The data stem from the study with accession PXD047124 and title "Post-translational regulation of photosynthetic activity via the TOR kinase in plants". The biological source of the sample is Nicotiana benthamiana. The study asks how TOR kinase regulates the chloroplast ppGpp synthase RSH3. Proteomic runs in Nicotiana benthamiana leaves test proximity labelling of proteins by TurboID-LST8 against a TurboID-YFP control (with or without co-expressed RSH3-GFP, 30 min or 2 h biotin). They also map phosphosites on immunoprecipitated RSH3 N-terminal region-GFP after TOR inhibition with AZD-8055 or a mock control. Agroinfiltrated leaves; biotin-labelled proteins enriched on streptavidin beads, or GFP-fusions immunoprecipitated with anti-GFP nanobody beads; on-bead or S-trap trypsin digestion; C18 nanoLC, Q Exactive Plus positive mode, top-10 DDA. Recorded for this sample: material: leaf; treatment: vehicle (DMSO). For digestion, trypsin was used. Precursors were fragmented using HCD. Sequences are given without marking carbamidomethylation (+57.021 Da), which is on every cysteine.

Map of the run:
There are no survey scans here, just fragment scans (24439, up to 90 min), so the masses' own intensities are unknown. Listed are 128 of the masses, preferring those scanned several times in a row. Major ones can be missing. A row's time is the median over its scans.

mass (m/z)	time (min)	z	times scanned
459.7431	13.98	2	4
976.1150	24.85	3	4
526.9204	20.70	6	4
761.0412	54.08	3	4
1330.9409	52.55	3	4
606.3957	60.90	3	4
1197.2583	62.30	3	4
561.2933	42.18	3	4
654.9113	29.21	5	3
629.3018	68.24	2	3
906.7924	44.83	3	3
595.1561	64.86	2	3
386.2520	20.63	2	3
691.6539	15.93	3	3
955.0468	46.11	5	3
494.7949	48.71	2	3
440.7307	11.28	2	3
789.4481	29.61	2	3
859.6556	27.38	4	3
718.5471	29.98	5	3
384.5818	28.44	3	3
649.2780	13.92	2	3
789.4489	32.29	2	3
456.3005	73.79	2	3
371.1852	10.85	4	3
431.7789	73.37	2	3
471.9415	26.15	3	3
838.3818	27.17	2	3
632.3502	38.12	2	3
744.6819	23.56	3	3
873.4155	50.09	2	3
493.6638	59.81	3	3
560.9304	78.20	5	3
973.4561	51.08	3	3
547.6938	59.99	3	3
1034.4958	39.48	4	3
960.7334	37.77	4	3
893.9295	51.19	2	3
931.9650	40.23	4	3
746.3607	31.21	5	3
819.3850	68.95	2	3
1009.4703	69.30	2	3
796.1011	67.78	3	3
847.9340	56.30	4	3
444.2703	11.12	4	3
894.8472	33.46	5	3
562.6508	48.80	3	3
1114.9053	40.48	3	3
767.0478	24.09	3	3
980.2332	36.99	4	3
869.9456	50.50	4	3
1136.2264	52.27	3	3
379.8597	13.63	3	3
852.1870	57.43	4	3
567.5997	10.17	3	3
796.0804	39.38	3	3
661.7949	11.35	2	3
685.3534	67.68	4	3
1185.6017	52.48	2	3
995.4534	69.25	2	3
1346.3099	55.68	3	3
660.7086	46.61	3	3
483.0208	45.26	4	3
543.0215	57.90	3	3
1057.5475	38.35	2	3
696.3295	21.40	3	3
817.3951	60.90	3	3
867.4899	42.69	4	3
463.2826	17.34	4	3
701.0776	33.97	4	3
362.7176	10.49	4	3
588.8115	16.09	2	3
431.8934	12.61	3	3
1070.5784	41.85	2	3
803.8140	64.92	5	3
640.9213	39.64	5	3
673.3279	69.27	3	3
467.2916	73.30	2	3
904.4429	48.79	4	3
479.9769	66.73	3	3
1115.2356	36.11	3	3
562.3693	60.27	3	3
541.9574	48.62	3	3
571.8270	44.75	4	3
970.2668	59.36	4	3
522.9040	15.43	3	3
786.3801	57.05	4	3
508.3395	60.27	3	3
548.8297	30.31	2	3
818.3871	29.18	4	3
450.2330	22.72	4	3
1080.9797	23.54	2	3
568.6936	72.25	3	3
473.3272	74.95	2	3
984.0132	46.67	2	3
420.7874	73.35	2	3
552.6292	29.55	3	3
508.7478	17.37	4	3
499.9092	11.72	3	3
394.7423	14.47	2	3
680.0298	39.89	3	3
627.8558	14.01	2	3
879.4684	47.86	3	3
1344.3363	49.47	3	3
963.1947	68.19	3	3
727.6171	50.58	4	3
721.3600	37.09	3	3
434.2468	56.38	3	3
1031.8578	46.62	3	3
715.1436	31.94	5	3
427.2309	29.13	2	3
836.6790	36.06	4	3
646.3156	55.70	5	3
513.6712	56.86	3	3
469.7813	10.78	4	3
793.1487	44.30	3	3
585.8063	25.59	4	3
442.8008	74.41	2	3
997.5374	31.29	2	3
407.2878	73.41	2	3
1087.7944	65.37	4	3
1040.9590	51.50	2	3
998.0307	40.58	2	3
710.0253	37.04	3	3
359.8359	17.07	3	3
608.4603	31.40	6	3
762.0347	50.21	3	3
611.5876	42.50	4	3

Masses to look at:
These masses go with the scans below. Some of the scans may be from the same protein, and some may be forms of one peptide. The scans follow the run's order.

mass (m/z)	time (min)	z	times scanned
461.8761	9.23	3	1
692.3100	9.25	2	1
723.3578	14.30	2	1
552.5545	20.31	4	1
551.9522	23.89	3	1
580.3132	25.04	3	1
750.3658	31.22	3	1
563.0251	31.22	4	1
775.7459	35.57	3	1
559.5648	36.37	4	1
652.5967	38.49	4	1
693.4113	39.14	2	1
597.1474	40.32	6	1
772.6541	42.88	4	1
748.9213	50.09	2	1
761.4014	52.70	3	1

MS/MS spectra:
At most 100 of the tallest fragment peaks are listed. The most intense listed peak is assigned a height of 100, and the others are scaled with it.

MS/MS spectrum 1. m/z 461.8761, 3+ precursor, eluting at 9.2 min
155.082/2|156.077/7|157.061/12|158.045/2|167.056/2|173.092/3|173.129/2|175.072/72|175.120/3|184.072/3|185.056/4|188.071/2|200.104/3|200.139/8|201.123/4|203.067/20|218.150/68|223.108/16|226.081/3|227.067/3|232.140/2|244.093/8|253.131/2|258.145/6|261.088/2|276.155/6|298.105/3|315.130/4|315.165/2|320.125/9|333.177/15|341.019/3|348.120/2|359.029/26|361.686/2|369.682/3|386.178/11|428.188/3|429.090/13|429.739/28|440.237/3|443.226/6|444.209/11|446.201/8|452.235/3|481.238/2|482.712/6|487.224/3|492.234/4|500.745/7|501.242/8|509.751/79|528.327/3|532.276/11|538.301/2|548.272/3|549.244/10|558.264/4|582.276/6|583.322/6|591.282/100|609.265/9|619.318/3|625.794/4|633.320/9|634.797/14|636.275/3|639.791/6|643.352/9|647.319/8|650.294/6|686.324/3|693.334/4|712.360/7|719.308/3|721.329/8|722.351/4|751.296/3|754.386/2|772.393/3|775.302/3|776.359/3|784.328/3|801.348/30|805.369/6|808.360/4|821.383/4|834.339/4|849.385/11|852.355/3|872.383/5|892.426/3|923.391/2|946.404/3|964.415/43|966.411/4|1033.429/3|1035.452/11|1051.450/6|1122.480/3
Fragment assignments:
591.282	y11++
509.751	y10++
175.072	a2
218.150	y2
203.067	b2
333.177	y3
634.797	y12++
532.276	y5
444.209	y4-NH3
386.178	int. GRGD
633.320	y6
200.139	y2-H2O
501.242	y10-NH3++
244.093	int. QD
500.745	y10-H2O++
805.369	y8
582.276	y11-H2O++
1051.450	b10
443.226	y4-H2O
315.130	int. AQD
625.794	y12-H2O++
201.123	y2-NH3
185.056	b2-H2O
834.339	b8-H2O
751.296	b7
852.355	b8
173.092	int. TA
200.104	int. AQ
636.275	b6
1033.429	b10-H2O
155.082	int. TA-H2O
481.238	y9++
348.120	b3-H2O
923.391	b9
315.165	y3-H2O
Ranking:
1. DSYGRGDTAQDAK 99%

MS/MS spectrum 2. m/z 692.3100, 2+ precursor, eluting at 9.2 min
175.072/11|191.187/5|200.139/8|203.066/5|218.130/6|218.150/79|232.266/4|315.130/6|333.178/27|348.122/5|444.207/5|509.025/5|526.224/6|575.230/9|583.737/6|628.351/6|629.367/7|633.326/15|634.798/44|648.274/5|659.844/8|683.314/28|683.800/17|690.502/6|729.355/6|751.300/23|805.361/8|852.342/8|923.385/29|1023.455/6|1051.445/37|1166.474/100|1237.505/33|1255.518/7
Same neutral mass as scan 1, in a different charge state and at about the same time. Shared peaks include that scan's b8, b9, b10, y2, y3, y6, y8 and y12++.
Fragment assignments:
1166.474	b11
218.150	y2
634.798	y12++
1051.445	b10
1237.505	b12
923.385	b9
683.314	precursor-H2O++
333.178	y3
751.300	b7
683.800	precursor-NH3++
633.326	y6
175.072	a2
575.230	b11-NH3++
200.139	y2-H2O
852.342	b8
805.361	y8
1023.455	a10
583.737	b11++
526.224	b10++
315.130	int. AQD
203.066	b2
444.207	y4-NH3
348.122	b3-H2O
Ranking:
1. DSYGRGDTAQDAK 99%

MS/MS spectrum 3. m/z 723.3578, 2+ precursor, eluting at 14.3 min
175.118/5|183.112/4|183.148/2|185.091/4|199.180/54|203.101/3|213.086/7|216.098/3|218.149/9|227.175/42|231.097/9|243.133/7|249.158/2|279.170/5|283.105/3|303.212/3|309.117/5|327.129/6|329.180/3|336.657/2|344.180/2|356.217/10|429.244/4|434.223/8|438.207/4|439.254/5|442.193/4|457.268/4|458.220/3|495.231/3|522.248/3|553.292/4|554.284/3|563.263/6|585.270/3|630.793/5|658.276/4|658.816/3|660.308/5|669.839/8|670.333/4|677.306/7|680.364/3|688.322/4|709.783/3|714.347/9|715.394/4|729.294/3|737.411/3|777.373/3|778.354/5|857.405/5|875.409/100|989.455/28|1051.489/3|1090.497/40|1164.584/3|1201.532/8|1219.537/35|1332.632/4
Fragment assignments:
875.409	y8
199.180	a2
227.175	b2
1090.497	y10
1219.537	y11
989.455	y9
356.217	b3
218.149	y2
231.097	int. ET
714.347	precursor-H2O++
1201.532	y11-H2O
434.223	y4
243.133	int. LE
677.306	y6
213.086	int. ET-H2O
563.263	y5
857.405	y8-H2O
778.354	y7
439.254	b4-H2O
442.193	int. ETNP
1332.632	y12
438.207	y8++
553.292	b5-H2O
457.268	b4
203.101	int. ET-CO
554.284	b5-NH3
458.220	int. LETN
216.098	int. TN
495.231	y9++
329.180	y3-H2O
344.180	int. LET
Ranking:
1. LLETNPTNESQ(+0.98)AK 95%

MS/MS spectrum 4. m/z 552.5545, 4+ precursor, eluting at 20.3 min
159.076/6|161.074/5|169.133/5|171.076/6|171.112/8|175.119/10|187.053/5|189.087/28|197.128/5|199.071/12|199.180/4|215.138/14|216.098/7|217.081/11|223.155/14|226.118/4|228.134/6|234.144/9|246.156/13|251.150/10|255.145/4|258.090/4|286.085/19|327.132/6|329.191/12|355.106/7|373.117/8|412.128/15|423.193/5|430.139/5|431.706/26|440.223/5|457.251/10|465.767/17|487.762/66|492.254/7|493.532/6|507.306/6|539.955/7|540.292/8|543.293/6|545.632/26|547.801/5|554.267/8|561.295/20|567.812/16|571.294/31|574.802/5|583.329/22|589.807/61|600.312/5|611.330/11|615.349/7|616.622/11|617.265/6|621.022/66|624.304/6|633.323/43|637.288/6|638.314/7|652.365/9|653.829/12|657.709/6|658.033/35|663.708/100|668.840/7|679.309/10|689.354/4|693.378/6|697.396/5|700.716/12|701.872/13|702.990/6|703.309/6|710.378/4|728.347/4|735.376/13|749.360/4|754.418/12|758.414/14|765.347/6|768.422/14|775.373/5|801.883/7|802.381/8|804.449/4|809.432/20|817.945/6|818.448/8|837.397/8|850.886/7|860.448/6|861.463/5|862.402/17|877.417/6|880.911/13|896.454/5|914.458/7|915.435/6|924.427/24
Fragment assignments:
663.708	y18+++
621.022	y17+++
571.294	y5
189.087	a2
545.632	b15+++
583.329	y16+++
809.432	b15-NH3++
768.422	b14++
199.071	b2-H2O
329.191	y3
217.081	b2
175.119	y1
457.251	y4
818.448	b15++ isotope
554.267	y5-NH3
615.349	b11-H2O++
817.945	b15++
327.132	b3-H2O
547.801	precursor-NH3++++
440.223	y4-NH3
697.396	y19+++
255.145	y2-NH3
Ranking:
1. DTQLIPIRRPGSNSVNQGPR picked at isotope +2 90%

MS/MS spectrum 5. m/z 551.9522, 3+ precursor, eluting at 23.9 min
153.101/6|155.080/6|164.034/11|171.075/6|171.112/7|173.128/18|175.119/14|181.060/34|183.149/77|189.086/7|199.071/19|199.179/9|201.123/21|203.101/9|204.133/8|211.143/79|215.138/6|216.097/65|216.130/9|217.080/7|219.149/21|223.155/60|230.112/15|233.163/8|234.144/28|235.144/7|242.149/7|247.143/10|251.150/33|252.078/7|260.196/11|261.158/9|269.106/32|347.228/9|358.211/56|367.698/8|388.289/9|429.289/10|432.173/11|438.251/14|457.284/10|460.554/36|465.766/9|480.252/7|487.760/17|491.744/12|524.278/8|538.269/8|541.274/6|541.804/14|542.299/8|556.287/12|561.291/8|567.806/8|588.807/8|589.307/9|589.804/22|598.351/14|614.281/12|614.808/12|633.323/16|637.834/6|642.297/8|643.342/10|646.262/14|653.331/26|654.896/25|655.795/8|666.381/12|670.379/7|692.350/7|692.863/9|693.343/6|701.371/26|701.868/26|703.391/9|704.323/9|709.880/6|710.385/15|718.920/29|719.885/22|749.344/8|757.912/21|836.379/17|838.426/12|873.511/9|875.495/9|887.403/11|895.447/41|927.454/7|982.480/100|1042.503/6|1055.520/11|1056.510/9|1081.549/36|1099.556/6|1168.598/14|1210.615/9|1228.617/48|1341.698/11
Fragment assignments:
982.480	y9
216.097	b2
358.211	int. PLF
1228.617	y11
895.447	y8
1081.549	y10
719.885	y13++
199.071	b2-NH3
838.426	y7
491.744	y9++
666.381	y5
614.808	y11++
260.196	y2
1341.698	y12
1210.615	y11-H2O
388.289	y3
480.252	y13+++
541.274	y10++
Ranking:
1. SQPLFVSGGDDYKIK 99%

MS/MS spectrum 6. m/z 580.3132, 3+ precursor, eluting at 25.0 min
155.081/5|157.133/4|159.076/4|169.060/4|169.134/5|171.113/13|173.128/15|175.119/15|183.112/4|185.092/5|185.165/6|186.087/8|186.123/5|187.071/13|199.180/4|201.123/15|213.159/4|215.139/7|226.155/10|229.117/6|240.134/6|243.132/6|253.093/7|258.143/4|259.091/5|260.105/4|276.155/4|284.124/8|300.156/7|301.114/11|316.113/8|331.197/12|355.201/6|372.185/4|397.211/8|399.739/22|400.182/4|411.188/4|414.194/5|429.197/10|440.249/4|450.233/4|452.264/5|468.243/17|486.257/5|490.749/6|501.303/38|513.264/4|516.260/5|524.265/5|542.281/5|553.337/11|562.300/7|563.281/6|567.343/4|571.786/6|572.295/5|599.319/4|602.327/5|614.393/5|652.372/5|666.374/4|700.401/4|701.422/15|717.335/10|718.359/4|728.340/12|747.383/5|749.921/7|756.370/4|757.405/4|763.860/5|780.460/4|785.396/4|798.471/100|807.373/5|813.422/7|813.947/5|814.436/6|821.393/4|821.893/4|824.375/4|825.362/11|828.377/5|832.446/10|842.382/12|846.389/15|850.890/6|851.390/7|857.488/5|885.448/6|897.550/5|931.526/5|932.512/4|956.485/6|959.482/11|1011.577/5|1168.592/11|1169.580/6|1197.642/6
Fragment assignments:
798.471	y7
501.303	y4
399.739	y7++
701.422	y6
728.340	b7
842.382	b8
825.362	b8-NH3
429.197	int. EELG
300.156	int. ELG
813.422	y15++
1011.577	y9
614.393	y5
897.550	y8
824.375	b8-H2O
258.143	y2-H2O
276.155	y2
780.460	y7-H2O
400.182	int. LGDN
157.133	a2
Ranking:
1. LAEELGDNVPSLPKEK 99%

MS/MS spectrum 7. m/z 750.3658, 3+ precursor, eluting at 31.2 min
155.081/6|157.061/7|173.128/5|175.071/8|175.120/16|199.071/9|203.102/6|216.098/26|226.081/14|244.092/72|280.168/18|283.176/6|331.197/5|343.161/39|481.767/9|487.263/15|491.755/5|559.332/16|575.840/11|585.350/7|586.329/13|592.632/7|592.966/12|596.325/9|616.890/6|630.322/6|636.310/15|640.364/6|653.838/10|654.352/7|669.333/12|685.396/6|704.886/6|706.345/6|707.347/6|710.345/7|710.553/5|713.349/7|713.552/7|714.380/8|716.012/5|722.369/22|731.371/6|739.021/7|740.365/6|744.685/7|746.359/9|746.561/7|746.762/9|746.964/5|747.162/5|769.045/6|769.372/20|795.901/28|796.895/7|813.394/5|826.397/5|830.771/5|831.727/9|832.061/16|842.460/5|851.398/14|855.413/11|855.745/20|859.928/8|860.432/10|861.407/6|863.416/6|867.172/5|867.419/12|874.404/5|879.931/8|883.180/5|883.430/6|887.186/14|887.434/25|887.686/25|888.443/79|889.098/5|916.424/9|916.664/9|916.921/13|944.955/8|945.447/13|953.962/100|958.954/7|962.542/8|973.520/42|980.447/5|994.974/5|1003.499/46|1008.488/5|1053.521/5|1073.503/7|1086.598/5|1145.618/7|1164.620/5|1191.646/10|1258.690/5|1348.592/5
Fragment assignments:
953.962	y16++
888.443	y15++
244.092	b2
1003.499	y17++
343.161	b3
795.901	y13++
216.098	a2
722.369	y12++
280.168	y4++
559.332	y4
175.120	y1
636.310	y16+++
226.081	b2-H2O
945.447	y16-NH3++
669.333	y17+++
653.838	y11++
1191.646	y10
860.432	y14++ isotope
596.325	y10++
859.928	y14++
944.955	y16-H2O++
879.931	y15-NH3++
744.685	precursor-NH3+++
731.371	y6
994.974	y17-NH3++
Ranking:
1. NEVMGQFHDALYLGDVRER 99%

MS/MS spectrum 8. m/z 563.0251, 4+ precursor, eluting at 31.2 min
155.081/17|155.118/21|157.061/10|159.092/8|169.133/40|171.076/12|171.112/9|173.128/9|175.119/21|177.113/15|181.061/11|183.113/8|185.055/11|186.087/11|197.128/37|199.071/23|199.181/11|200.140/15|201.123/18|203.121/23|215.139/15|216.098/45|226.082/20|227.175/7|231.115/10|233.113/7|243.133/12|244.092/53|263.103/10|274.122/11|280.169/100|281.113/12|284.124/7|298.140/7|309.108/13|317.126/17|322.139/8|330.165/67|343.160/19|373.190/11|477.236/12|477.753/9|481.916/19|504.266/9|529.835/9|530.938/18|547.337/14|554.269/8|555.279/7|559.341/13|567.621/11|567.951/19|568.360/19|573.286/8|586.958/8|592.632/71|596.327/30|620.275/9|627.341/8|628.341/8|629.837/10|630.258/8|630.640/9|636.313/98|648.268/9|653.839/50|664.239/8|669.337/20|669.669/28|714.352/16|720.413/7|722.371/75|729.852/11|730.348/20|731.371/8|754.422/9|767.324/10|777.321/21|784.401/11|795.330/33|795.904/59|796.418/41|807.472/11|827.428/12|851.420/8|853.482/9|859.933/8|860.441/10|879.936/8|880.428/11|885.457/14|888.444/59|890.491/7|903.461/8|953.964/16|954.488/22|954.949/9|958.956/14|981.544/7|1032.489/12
The same neutral mass as scan 7, in a different charge state and at about the same time. The peaks in common include that scan's y11++, y12++, y13++, y14++, y15++, y16++, y16+++ and y17+++.
Fragment assignments:
280.169	y4++
636.313	y16+++
722.371	y12++
592.632	y15+++
888.444	y15++
795.904	y13++
244.092	b2
653.839	y11++
216.098	a2
596.327	y10++
669.669	y17+++ isotope
203.121	int. VM-CO
175.119	y1
226.082	b2-H2O
669.337	y17+++
481.916	y12+++
343.160	b3
530.938	y13+++
317.126	int. MGQ
714.352	y6-NH3
953.964	y16++
827.428	y7-NH3
186.087	int. GQ
860.441	y14++ isotope
231.115	int. VM
171.112	int. LG
504.266	y8++
851.420	y14-NH3++
879.936	y15-NH3++
859.933	y14++
Ranking:
1. NEVMGQFHDALYLGDVRER 99%

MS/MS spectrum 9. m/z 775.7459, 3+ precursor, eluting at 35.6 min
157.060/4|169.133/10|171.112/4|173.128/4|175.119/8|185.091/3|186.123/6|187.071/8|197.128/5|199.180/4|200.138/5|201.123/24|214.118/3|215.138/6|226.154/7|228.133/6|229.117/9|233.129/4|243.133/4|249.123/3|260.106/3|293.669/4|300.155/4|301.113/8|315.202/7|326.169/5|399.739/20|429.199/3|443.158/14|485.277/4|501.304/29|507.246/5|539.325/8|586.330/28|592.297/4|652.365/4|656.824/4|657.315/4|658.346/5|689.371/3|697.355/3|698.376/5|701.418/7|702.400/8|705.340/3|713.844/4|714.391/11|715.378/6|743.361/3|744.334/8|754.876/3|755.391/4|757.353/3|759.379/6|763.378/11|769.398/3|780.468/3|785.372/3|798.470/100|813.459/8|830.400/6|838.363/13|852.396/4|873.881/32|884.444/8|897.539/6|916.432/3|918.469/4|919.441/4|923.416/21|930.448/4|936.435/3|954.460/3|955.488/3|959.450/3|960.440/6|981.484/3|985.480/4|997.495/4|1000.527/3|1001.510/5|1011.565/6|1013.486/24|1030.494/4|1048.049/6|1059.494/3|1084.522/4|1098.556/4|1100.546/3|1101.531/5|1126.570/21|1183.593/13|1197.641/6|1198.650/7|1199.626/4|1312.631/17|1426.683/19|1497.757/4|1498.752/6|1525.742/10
Fragment assignments:
798.470	y7
501.304	y4
201.123	a2
399.739	y7++
1426.683	b13
1312.631	b12
763.378	b14++
1525.742	b14
229.117	b2
701.418	y6
1011.565	y9
897.539	y8
1048.049	y19++
1498.752	a14 isotope
698.376	b6
1497.757	a14
656.824	b12++
652.365	int. PSLPKE
713.844	b13++
300.155	b3
705.340	b13-NH3++
780.468	y7-H2O
429.199	b4
769.398	precursor-NH3+++
754.876	b14-NH3++
Ranking:
1. DIAERLAEELGDNVPSLPKEK picked at isotope +2 90%

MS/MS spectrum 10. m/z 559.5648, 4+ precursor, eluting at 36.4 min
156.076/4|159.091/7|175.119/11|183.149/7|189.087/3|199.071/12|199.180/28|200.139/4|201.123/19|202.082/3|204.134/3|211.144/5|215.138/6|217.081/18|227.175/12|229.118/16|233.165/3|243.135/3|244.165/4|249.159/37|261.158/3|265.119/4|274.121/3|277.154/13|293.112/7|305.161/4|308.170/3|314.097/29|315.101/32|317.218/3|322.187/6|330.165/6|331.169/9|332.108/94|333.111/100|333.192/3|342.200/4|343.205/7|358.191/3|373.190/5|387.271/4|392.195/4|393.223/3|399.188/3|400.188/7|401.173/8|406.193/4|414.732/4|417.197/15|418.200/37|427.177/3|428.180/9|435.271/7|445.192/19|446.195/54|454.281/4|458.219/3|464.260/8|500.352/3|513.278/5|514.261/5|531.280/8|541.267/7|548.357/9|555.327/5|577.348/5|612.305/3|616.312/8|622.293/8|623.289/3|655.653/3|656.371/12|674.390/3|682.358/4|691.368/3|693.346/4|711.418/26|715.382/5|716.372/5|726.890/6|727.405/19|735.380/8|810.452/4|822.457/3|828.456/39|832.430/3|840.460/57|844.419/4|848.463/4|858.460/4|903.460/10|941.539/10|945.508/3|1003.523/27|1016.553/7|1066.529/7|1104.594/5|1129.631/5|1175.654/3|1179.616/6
Fragment assignments:
828.456	y8
199.180	a2
727.405	y7
227.175	b2
656.371	y6
941.539	y9
464.260	b9-H2O++
735.380	b7
555.327	y5
1104.594	y10
1129.631	b11
454.281	y4
848.463	b8
810.452	y8-H2O
414.732	y8++
1175.654	y11
317.218	y3
945.508	b9
Ranking:
1. ILENAGHLPLAYITATTHGLK picked at isotope +2 99%

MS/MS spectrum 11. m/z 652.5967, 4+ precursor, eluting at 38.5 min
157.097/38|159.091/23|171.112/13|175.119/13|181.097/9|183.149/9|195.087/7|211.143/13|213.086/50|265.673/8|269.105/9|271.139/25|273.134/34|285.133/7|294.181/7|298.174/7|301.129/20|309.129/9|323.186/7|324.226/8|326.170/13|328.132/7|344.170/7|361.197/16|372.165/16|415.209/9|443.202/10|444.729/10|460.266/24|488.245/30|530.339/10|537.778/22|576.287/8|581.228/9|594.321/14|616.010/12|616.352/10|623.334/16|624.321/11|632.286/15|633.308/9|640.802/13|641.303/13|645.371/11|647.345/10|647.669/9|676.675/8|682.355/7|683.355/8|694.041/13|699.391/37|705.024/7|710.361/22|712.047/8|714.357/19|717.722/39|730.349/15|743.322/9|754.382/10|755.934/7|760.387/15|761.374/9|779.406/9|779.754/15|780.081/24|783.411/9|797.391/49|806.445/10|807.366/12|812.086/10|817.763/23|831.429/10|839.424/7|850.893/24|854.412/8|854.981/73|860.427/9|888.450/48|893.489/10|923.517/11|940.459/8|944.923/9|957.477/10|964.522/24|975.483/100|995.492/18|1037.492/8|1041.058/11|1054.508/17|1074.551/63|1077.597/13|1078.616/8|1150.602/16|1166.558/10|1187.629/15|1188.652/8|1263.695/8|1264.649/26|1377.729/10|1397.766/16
Fragment assignments:
975.483	y9
854.981	y16++
1074.551	y10
888.450	y8
717.722	y20+++
157.097	b2
699.391	y13++
273.134	int. NW-CO
488.245	y9++
271.139	b3
159.091	imm(W)
817.763	y22+++
537.778	y10++
301.129	int. NW
1397.766	y13
372.165	int. NWA
779.754	y21+++
760.387	y6
1187.629	y11
594.321	y11++
694.041	y19+++
211.143	int. LP
616.010	y17+++
645.371	y5
923.517	y17++
831.429	y7
443.202	int. ASFH
957.477	y9-H2O
530.339	y4
444.729	y8++
183.149	int. LP-CO
324.226	int. LPL
265.673	y4++
755.934	y14++
323.186	y5++
285.133	int. FH
Ranking:
1. GVNWASFHPTLPLIVSGADDRQVK 99%

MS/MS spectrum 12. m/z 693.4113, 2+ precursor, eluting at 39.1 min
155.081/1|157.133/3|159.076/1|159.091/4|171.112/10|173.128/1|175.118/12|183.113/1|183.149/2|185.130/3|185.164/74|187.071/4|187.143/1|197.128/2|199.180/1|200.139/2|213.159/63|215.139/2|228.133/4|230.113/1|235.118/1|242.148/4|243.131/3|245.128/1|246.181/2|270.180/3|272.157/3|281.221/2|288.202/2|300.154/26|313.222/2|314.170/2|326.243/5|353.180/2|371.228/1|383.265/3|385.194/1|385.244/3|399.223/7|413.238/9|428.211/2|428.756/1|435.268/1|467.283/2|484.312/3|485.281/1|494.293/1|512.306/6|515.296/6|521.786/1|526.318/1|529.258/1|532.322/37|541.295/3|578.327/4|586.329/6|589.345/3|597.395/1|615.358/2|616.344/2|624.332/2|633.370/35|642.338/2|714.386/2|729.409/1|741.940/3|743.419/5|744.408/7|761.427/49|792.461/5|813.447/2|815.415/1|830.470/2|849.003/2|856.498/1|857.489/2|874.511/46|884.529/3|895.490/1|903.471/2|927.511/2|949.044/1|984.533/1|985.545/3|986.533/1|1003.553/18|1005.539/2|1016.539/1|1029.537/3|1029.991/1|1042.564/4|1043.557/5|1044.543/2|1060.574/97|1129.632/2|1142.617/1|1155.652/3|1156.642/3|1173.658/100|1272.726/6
Fragment assignments:
1173.658	y10
1060.574	y9
185.164	a2
213.159	b2
761.427	y6
874.511	y7
532.322	y4
633.370	y5
300.154	int. LGE
1003.553	y8
175.118	y1
171.112	int. LG
413.238	int. LGEL
744.408	y6-NH3
399.223	int. VLGE
512.306	b5
1272.726	y11
515.296	y4-NH3
743.419	y6-H2O
1043.557	y9-NH3
326.243	b3
1042.564	y9-H2O
242.148	int. LQ
187.071	int. GE
578.327	y10-H2O++
1156.642	y10-NH3
484.312	a5
1155.652	y10-H2O
243.131	int. EL
270.180	int. VLG
985.545	y8-H2O
383.265	b4
288.202	y2
215.139	int. EL-CO
857.489	y7-NH3
428.211	int. GELQ
616.344	y5-NH3
615.358	y5-H2O
986.533	y8-NH3
521.786	y9-H2O++
428.756	y7-H2O++
856.498	y7-H2O
159.076	int. GE-CO
245.128	int. PF
230.113	int. QT
435.268	y3
494.293	b5-H2O
Ranking:
1. IVLGELQTPFIR 99%

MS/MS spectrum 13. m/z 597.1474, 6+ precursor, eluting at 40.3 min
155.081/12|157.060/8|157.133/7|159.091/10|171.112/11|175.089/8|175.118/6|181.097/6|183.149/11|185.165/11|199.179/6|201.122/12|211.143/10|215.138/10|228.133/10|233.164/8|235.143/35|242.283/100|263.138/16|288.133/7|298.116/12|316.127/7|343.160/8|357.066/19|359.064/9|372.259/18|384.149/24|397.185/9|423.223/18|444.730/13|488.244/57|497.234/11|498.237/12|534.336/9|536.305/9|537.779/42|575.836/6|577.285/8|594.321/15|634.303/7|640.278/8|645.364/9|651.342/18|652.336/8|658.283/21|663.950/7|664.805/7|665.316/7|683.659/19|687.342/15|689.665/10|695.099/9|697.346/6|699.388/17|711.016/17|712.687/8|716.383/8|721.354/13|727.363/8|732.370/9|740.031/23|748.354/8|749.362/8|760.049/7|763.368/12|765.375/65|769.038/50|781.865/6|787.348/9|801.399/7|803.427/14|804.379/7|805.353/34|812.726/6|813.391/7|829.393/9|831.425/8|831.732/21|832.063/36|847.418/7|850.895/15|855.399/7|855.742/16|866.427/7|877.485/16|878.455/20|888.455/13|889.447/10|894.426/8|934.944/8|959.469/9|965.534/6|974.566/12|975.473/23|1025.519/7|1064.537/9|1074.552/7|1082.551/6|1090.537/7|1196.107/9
Fragment assignments:
488.244	y9++
537.779	y10++
235.143	a2
975.473	y9
699.388	y13++
263.138	b2
594.321	y11++
444.730	y8++
888.455	y8
689.665	b18+++
159.091	imm(W)
645.364	y5
934.944	b16++
749.362	b13++
727.363	b19+++
831.425	y7
1074.552	y10
1090.537	b19++
Ranking:
1. YVLEGHDRGVNWASFHPTLPLIVSGADDRQVK picked at isotope +1 90%

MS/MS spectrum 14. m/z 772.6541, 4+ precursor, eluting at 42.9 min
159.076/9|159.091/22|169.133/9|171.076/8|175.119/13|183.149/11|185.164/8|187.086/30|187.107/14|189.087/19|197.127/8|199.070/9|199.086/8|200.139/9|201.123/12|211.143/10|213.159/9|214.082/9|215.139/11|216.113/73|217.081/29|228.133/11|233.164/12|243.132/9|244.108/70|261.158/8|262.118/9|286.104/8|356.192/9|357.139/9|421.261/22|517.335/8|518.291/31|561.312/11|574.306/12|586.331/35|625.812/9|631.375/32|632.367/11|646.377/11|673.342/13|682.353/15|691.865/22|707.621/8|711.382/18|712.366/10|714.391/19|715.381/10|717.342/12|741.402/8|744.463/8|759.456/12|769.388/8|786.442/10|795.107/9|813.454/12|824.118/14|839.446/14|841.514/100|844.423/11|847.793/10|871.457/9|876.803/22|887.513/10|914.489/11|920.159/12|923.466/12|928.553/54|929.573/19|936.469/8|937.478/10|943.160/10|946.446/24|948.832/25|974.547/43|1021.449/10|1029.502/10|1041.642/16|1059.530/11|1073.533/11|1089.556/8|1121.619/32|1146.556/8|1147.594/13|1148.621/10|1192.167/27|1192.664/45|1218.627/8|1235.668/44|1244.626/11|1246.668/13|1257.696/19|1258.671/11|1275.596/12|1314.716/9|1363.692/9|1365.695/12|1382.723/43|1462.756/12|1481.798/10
Fragment assignments:
216.113	a2
244.108	b2
1192.664	y21++ isotope
1235.668	y10
1382.723	y11
974.547	y8
1121.619	y9
1192.167	y21++
948.832	y26+++
691.865	y11++
159.091	imm(W)
876.803	y24+++
824.118	y22+++
759.456	y6
1365.695	y11-NH3
844.423	b17-H2O++
561.312	y9++
646.377	y5
1481.798	y12
887.513	y7
847.793	y23+++
795.107	y21+++
1314.716	y24++
741.402	y12++
1218.627	y10-NH3
517.335	y4
Ranking:
1. GWSESASPNVRGPPALVFNFSQLEEKLK 99%

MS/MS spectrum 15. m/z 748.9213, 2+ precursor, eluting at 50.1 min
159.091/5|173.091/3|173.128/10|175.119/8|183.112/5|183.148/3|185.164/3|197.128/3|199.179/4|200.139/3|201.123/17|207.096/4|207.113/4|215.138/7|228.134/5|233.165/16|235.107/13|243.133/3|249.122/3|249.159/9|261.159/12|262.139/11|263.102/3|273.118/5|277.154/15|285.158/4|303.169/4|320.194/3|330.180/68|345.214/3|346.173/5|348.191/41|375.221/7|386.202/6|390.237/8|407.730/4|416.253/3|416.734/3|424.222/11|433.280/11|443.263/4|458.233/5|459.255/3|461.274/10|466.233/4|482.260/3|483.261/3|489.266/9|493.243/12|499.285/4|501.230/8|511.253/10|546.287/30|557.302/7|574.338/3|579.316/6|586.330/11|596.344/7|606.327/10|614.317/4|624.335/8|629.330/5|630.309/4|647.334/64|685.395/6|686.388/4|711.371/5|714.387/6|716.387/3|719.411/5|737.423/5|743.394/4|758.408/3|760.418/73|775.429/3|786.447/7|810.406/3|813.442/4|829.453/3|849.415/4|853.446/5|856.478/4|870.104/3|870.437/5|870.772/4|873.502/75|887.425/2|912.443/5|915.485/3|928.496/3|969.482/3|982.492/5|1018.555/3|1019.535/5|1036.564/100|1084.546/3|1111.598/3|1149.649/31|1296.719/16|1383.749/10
Fragment assignments:
1036.564	y9
873.502	y8
760.418	y7
330.180	b3-H2O
647.334	y6
348.191	b3
1149.649	y10
546.287	y5
201.123	b2
233.165	int. FL-CO
1296.719	y11
277.154	int. LY
235.107	int. SF
261.159	int. FL
262.139	y2
424.222	int. FLY
433.280	a4
606.327	b5-H2O
511.253	int. SFLY
173.128	a2
461.274	b4
1383.749	y12
489.266	y4
249.159	int. LY-CO
624.335	b5
390.237	int. LYL
596.344	a5
375.221	y3
215.138	int. IT
386.202	int. ITGN
1019.535	y9-NH3
183.112	b2-H2O
273.118	int. TGN
629.330	y6-H2O
737.423	b6
228.134	int. NL
719.411	b6-H2O
630.309	y6-NH3
443.263	b4-H2O
743.394	y7-NH3
856.478	y8-NH3
207.113	int. SF-CO
197.128	int. IT-H2O
200.139	int. NL-CO
1018.555	y9-H2O
320.194	a3
Ranking:
1. LSFLYLITGNLDK 99%

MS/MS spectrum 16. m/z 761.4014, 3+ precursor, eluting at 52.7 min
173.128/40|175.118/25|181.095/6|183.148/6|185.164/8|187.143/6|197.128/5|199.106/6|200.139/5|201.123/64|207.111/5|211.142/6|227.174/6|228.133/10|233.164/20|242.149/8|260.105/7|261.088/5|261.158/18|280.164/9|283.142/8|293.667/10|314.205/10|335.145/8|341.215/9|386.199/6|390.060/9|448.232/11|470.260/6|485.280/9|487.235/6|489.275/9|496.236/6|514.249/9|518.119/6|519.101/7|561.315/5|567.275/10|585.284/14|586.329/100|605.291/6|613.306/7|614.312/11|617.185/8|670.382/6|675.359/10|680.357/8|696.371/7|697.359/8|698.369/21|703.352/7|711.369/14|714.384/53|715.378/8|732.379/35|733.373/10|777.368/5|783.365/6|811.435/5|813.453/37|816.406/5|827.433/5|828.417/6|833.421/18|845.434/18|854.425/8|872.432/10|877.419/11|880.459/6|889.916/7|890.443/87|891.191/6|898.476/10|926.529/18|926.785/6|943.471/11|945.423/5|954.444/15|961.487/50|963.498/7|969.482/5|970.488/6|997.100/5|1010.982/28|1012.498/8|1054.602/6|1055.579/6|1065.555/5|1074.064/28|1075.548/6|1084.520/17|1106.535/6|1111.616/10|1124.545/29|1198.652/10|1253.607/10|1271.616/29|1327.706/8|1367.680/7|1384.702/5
Fragment assignments:
890.443	y8
201.123	b2
961.487	y9
173.128	a2
732.379	y6
1124.545	y10
1271.616	y11
175.118	y1
833.421	y7
585.284	int. PTVTDA
448.232	y3
943.471	y9-H2O
877.419	y16-NH3++
314.205	b3
872.432	y8-H2O
675.359	y5
1253.607	y11-H2O
898.476	b9
514.249	int. PTVTD
341.215	int. NLL
335.145	y2
1367.680	y12-NH3
1106.535	y10-H2O
386.199	int. TGNL
1384.702	y12
816.406	y7-NH3
561.315	y4
777.368	y14-NH3++
Ranking:
1. SLLPTVTDAIFYAGTGNLLCR 99%

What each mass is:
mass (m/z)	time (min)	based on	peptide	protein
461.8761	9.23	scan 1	DSYGRGDTAQDAK	a variant or close relative of Coatomer subunit alpha (A0A1S3YFI6)
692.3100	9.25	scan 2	DSYGRGDTAQDAK	a variant or close relative of Coatomer subunit alpha (A0A1S3YFI6)
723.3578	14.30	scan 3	LLETNPTNESQ(+0.98)AK	a variant or close relative of Coatomer subunit alpha (A0A1S3YFI6)
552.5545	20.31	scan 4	DTQLIPIRRPGSNSVNQGPR picked at isotope +2	Coatomer subunit alpha (A0A1S3YFI6)
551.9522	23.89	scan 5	SQPLFVSGGDDYKIK	Coatomer subunit alpha (A0A1S3YFI6)
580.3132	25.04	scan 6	LAEELGDNVPSLPKEK	a variant or close relative of Coatomer subunit alpha (A0A1S3YFI6)
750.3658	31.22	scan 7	NEVMGQFHDALYLGDVRER	a variant or close relative of Coatomer subunit alpha (A0A1S3YFI6)
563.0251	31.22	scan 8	NEVMGQFHDALYLGDVRER	a variant or close relative of Coatomer subunit alpha (A0A1S3YFI6)
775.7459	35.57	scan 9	DIAERLAEELGDNVPSLPKEK picked at isotope +2	a variant or close relative of Coatomer subunit alpha (A0A1S3YFI6)
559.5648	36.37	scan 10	ILENAGHLPLAYITATTHGLK picked at isotope +2	a variant or close relative of Coatomer subunit alpha (A0A1S3YFI6)
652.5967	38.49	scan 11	GVNWASFHPTLPLIVSGADDRQVK	Coatomer subunit alpha (A0A1S3YFI6)
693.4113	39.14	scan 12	IVLGELQTPFIR	a variant or close relative of Coatomer subunit alpha (A0A1S3YFI6)
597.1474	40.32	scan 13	YVLEGHDRGVNWASFHPTLPLIVSGADDRQVK picked at isotope +1	Coatomer subunit alpha (A0A1S3YFI6)
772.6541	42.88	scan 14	GWSESASPNVRGPPALVFNFSQLEEKLK	a variant or close relative of Coatomer subunit alpha (A0A1S3YFI6)
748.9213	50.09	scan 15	LSFLYLITGNLDK	a variant or close relative of Coatomer subunit alpha (A0A1S3YFI6)
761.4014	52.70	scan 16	SLLPTVTDAIFYAGTGNLLCR	a variant or close relative of Coatomer subunit alpha (A0A1S3YFI6)

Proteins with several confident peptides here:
- Scans 1, 2, 3, 4, 5, 6, 7, 8, 9, 10, 11, 12, 13, 14, 15 and 16: 14 peptides of Coatomer subunit alpha (LOC107775546, A0A1S3YFI6, Nicotiana tabacum) or of its close relatives.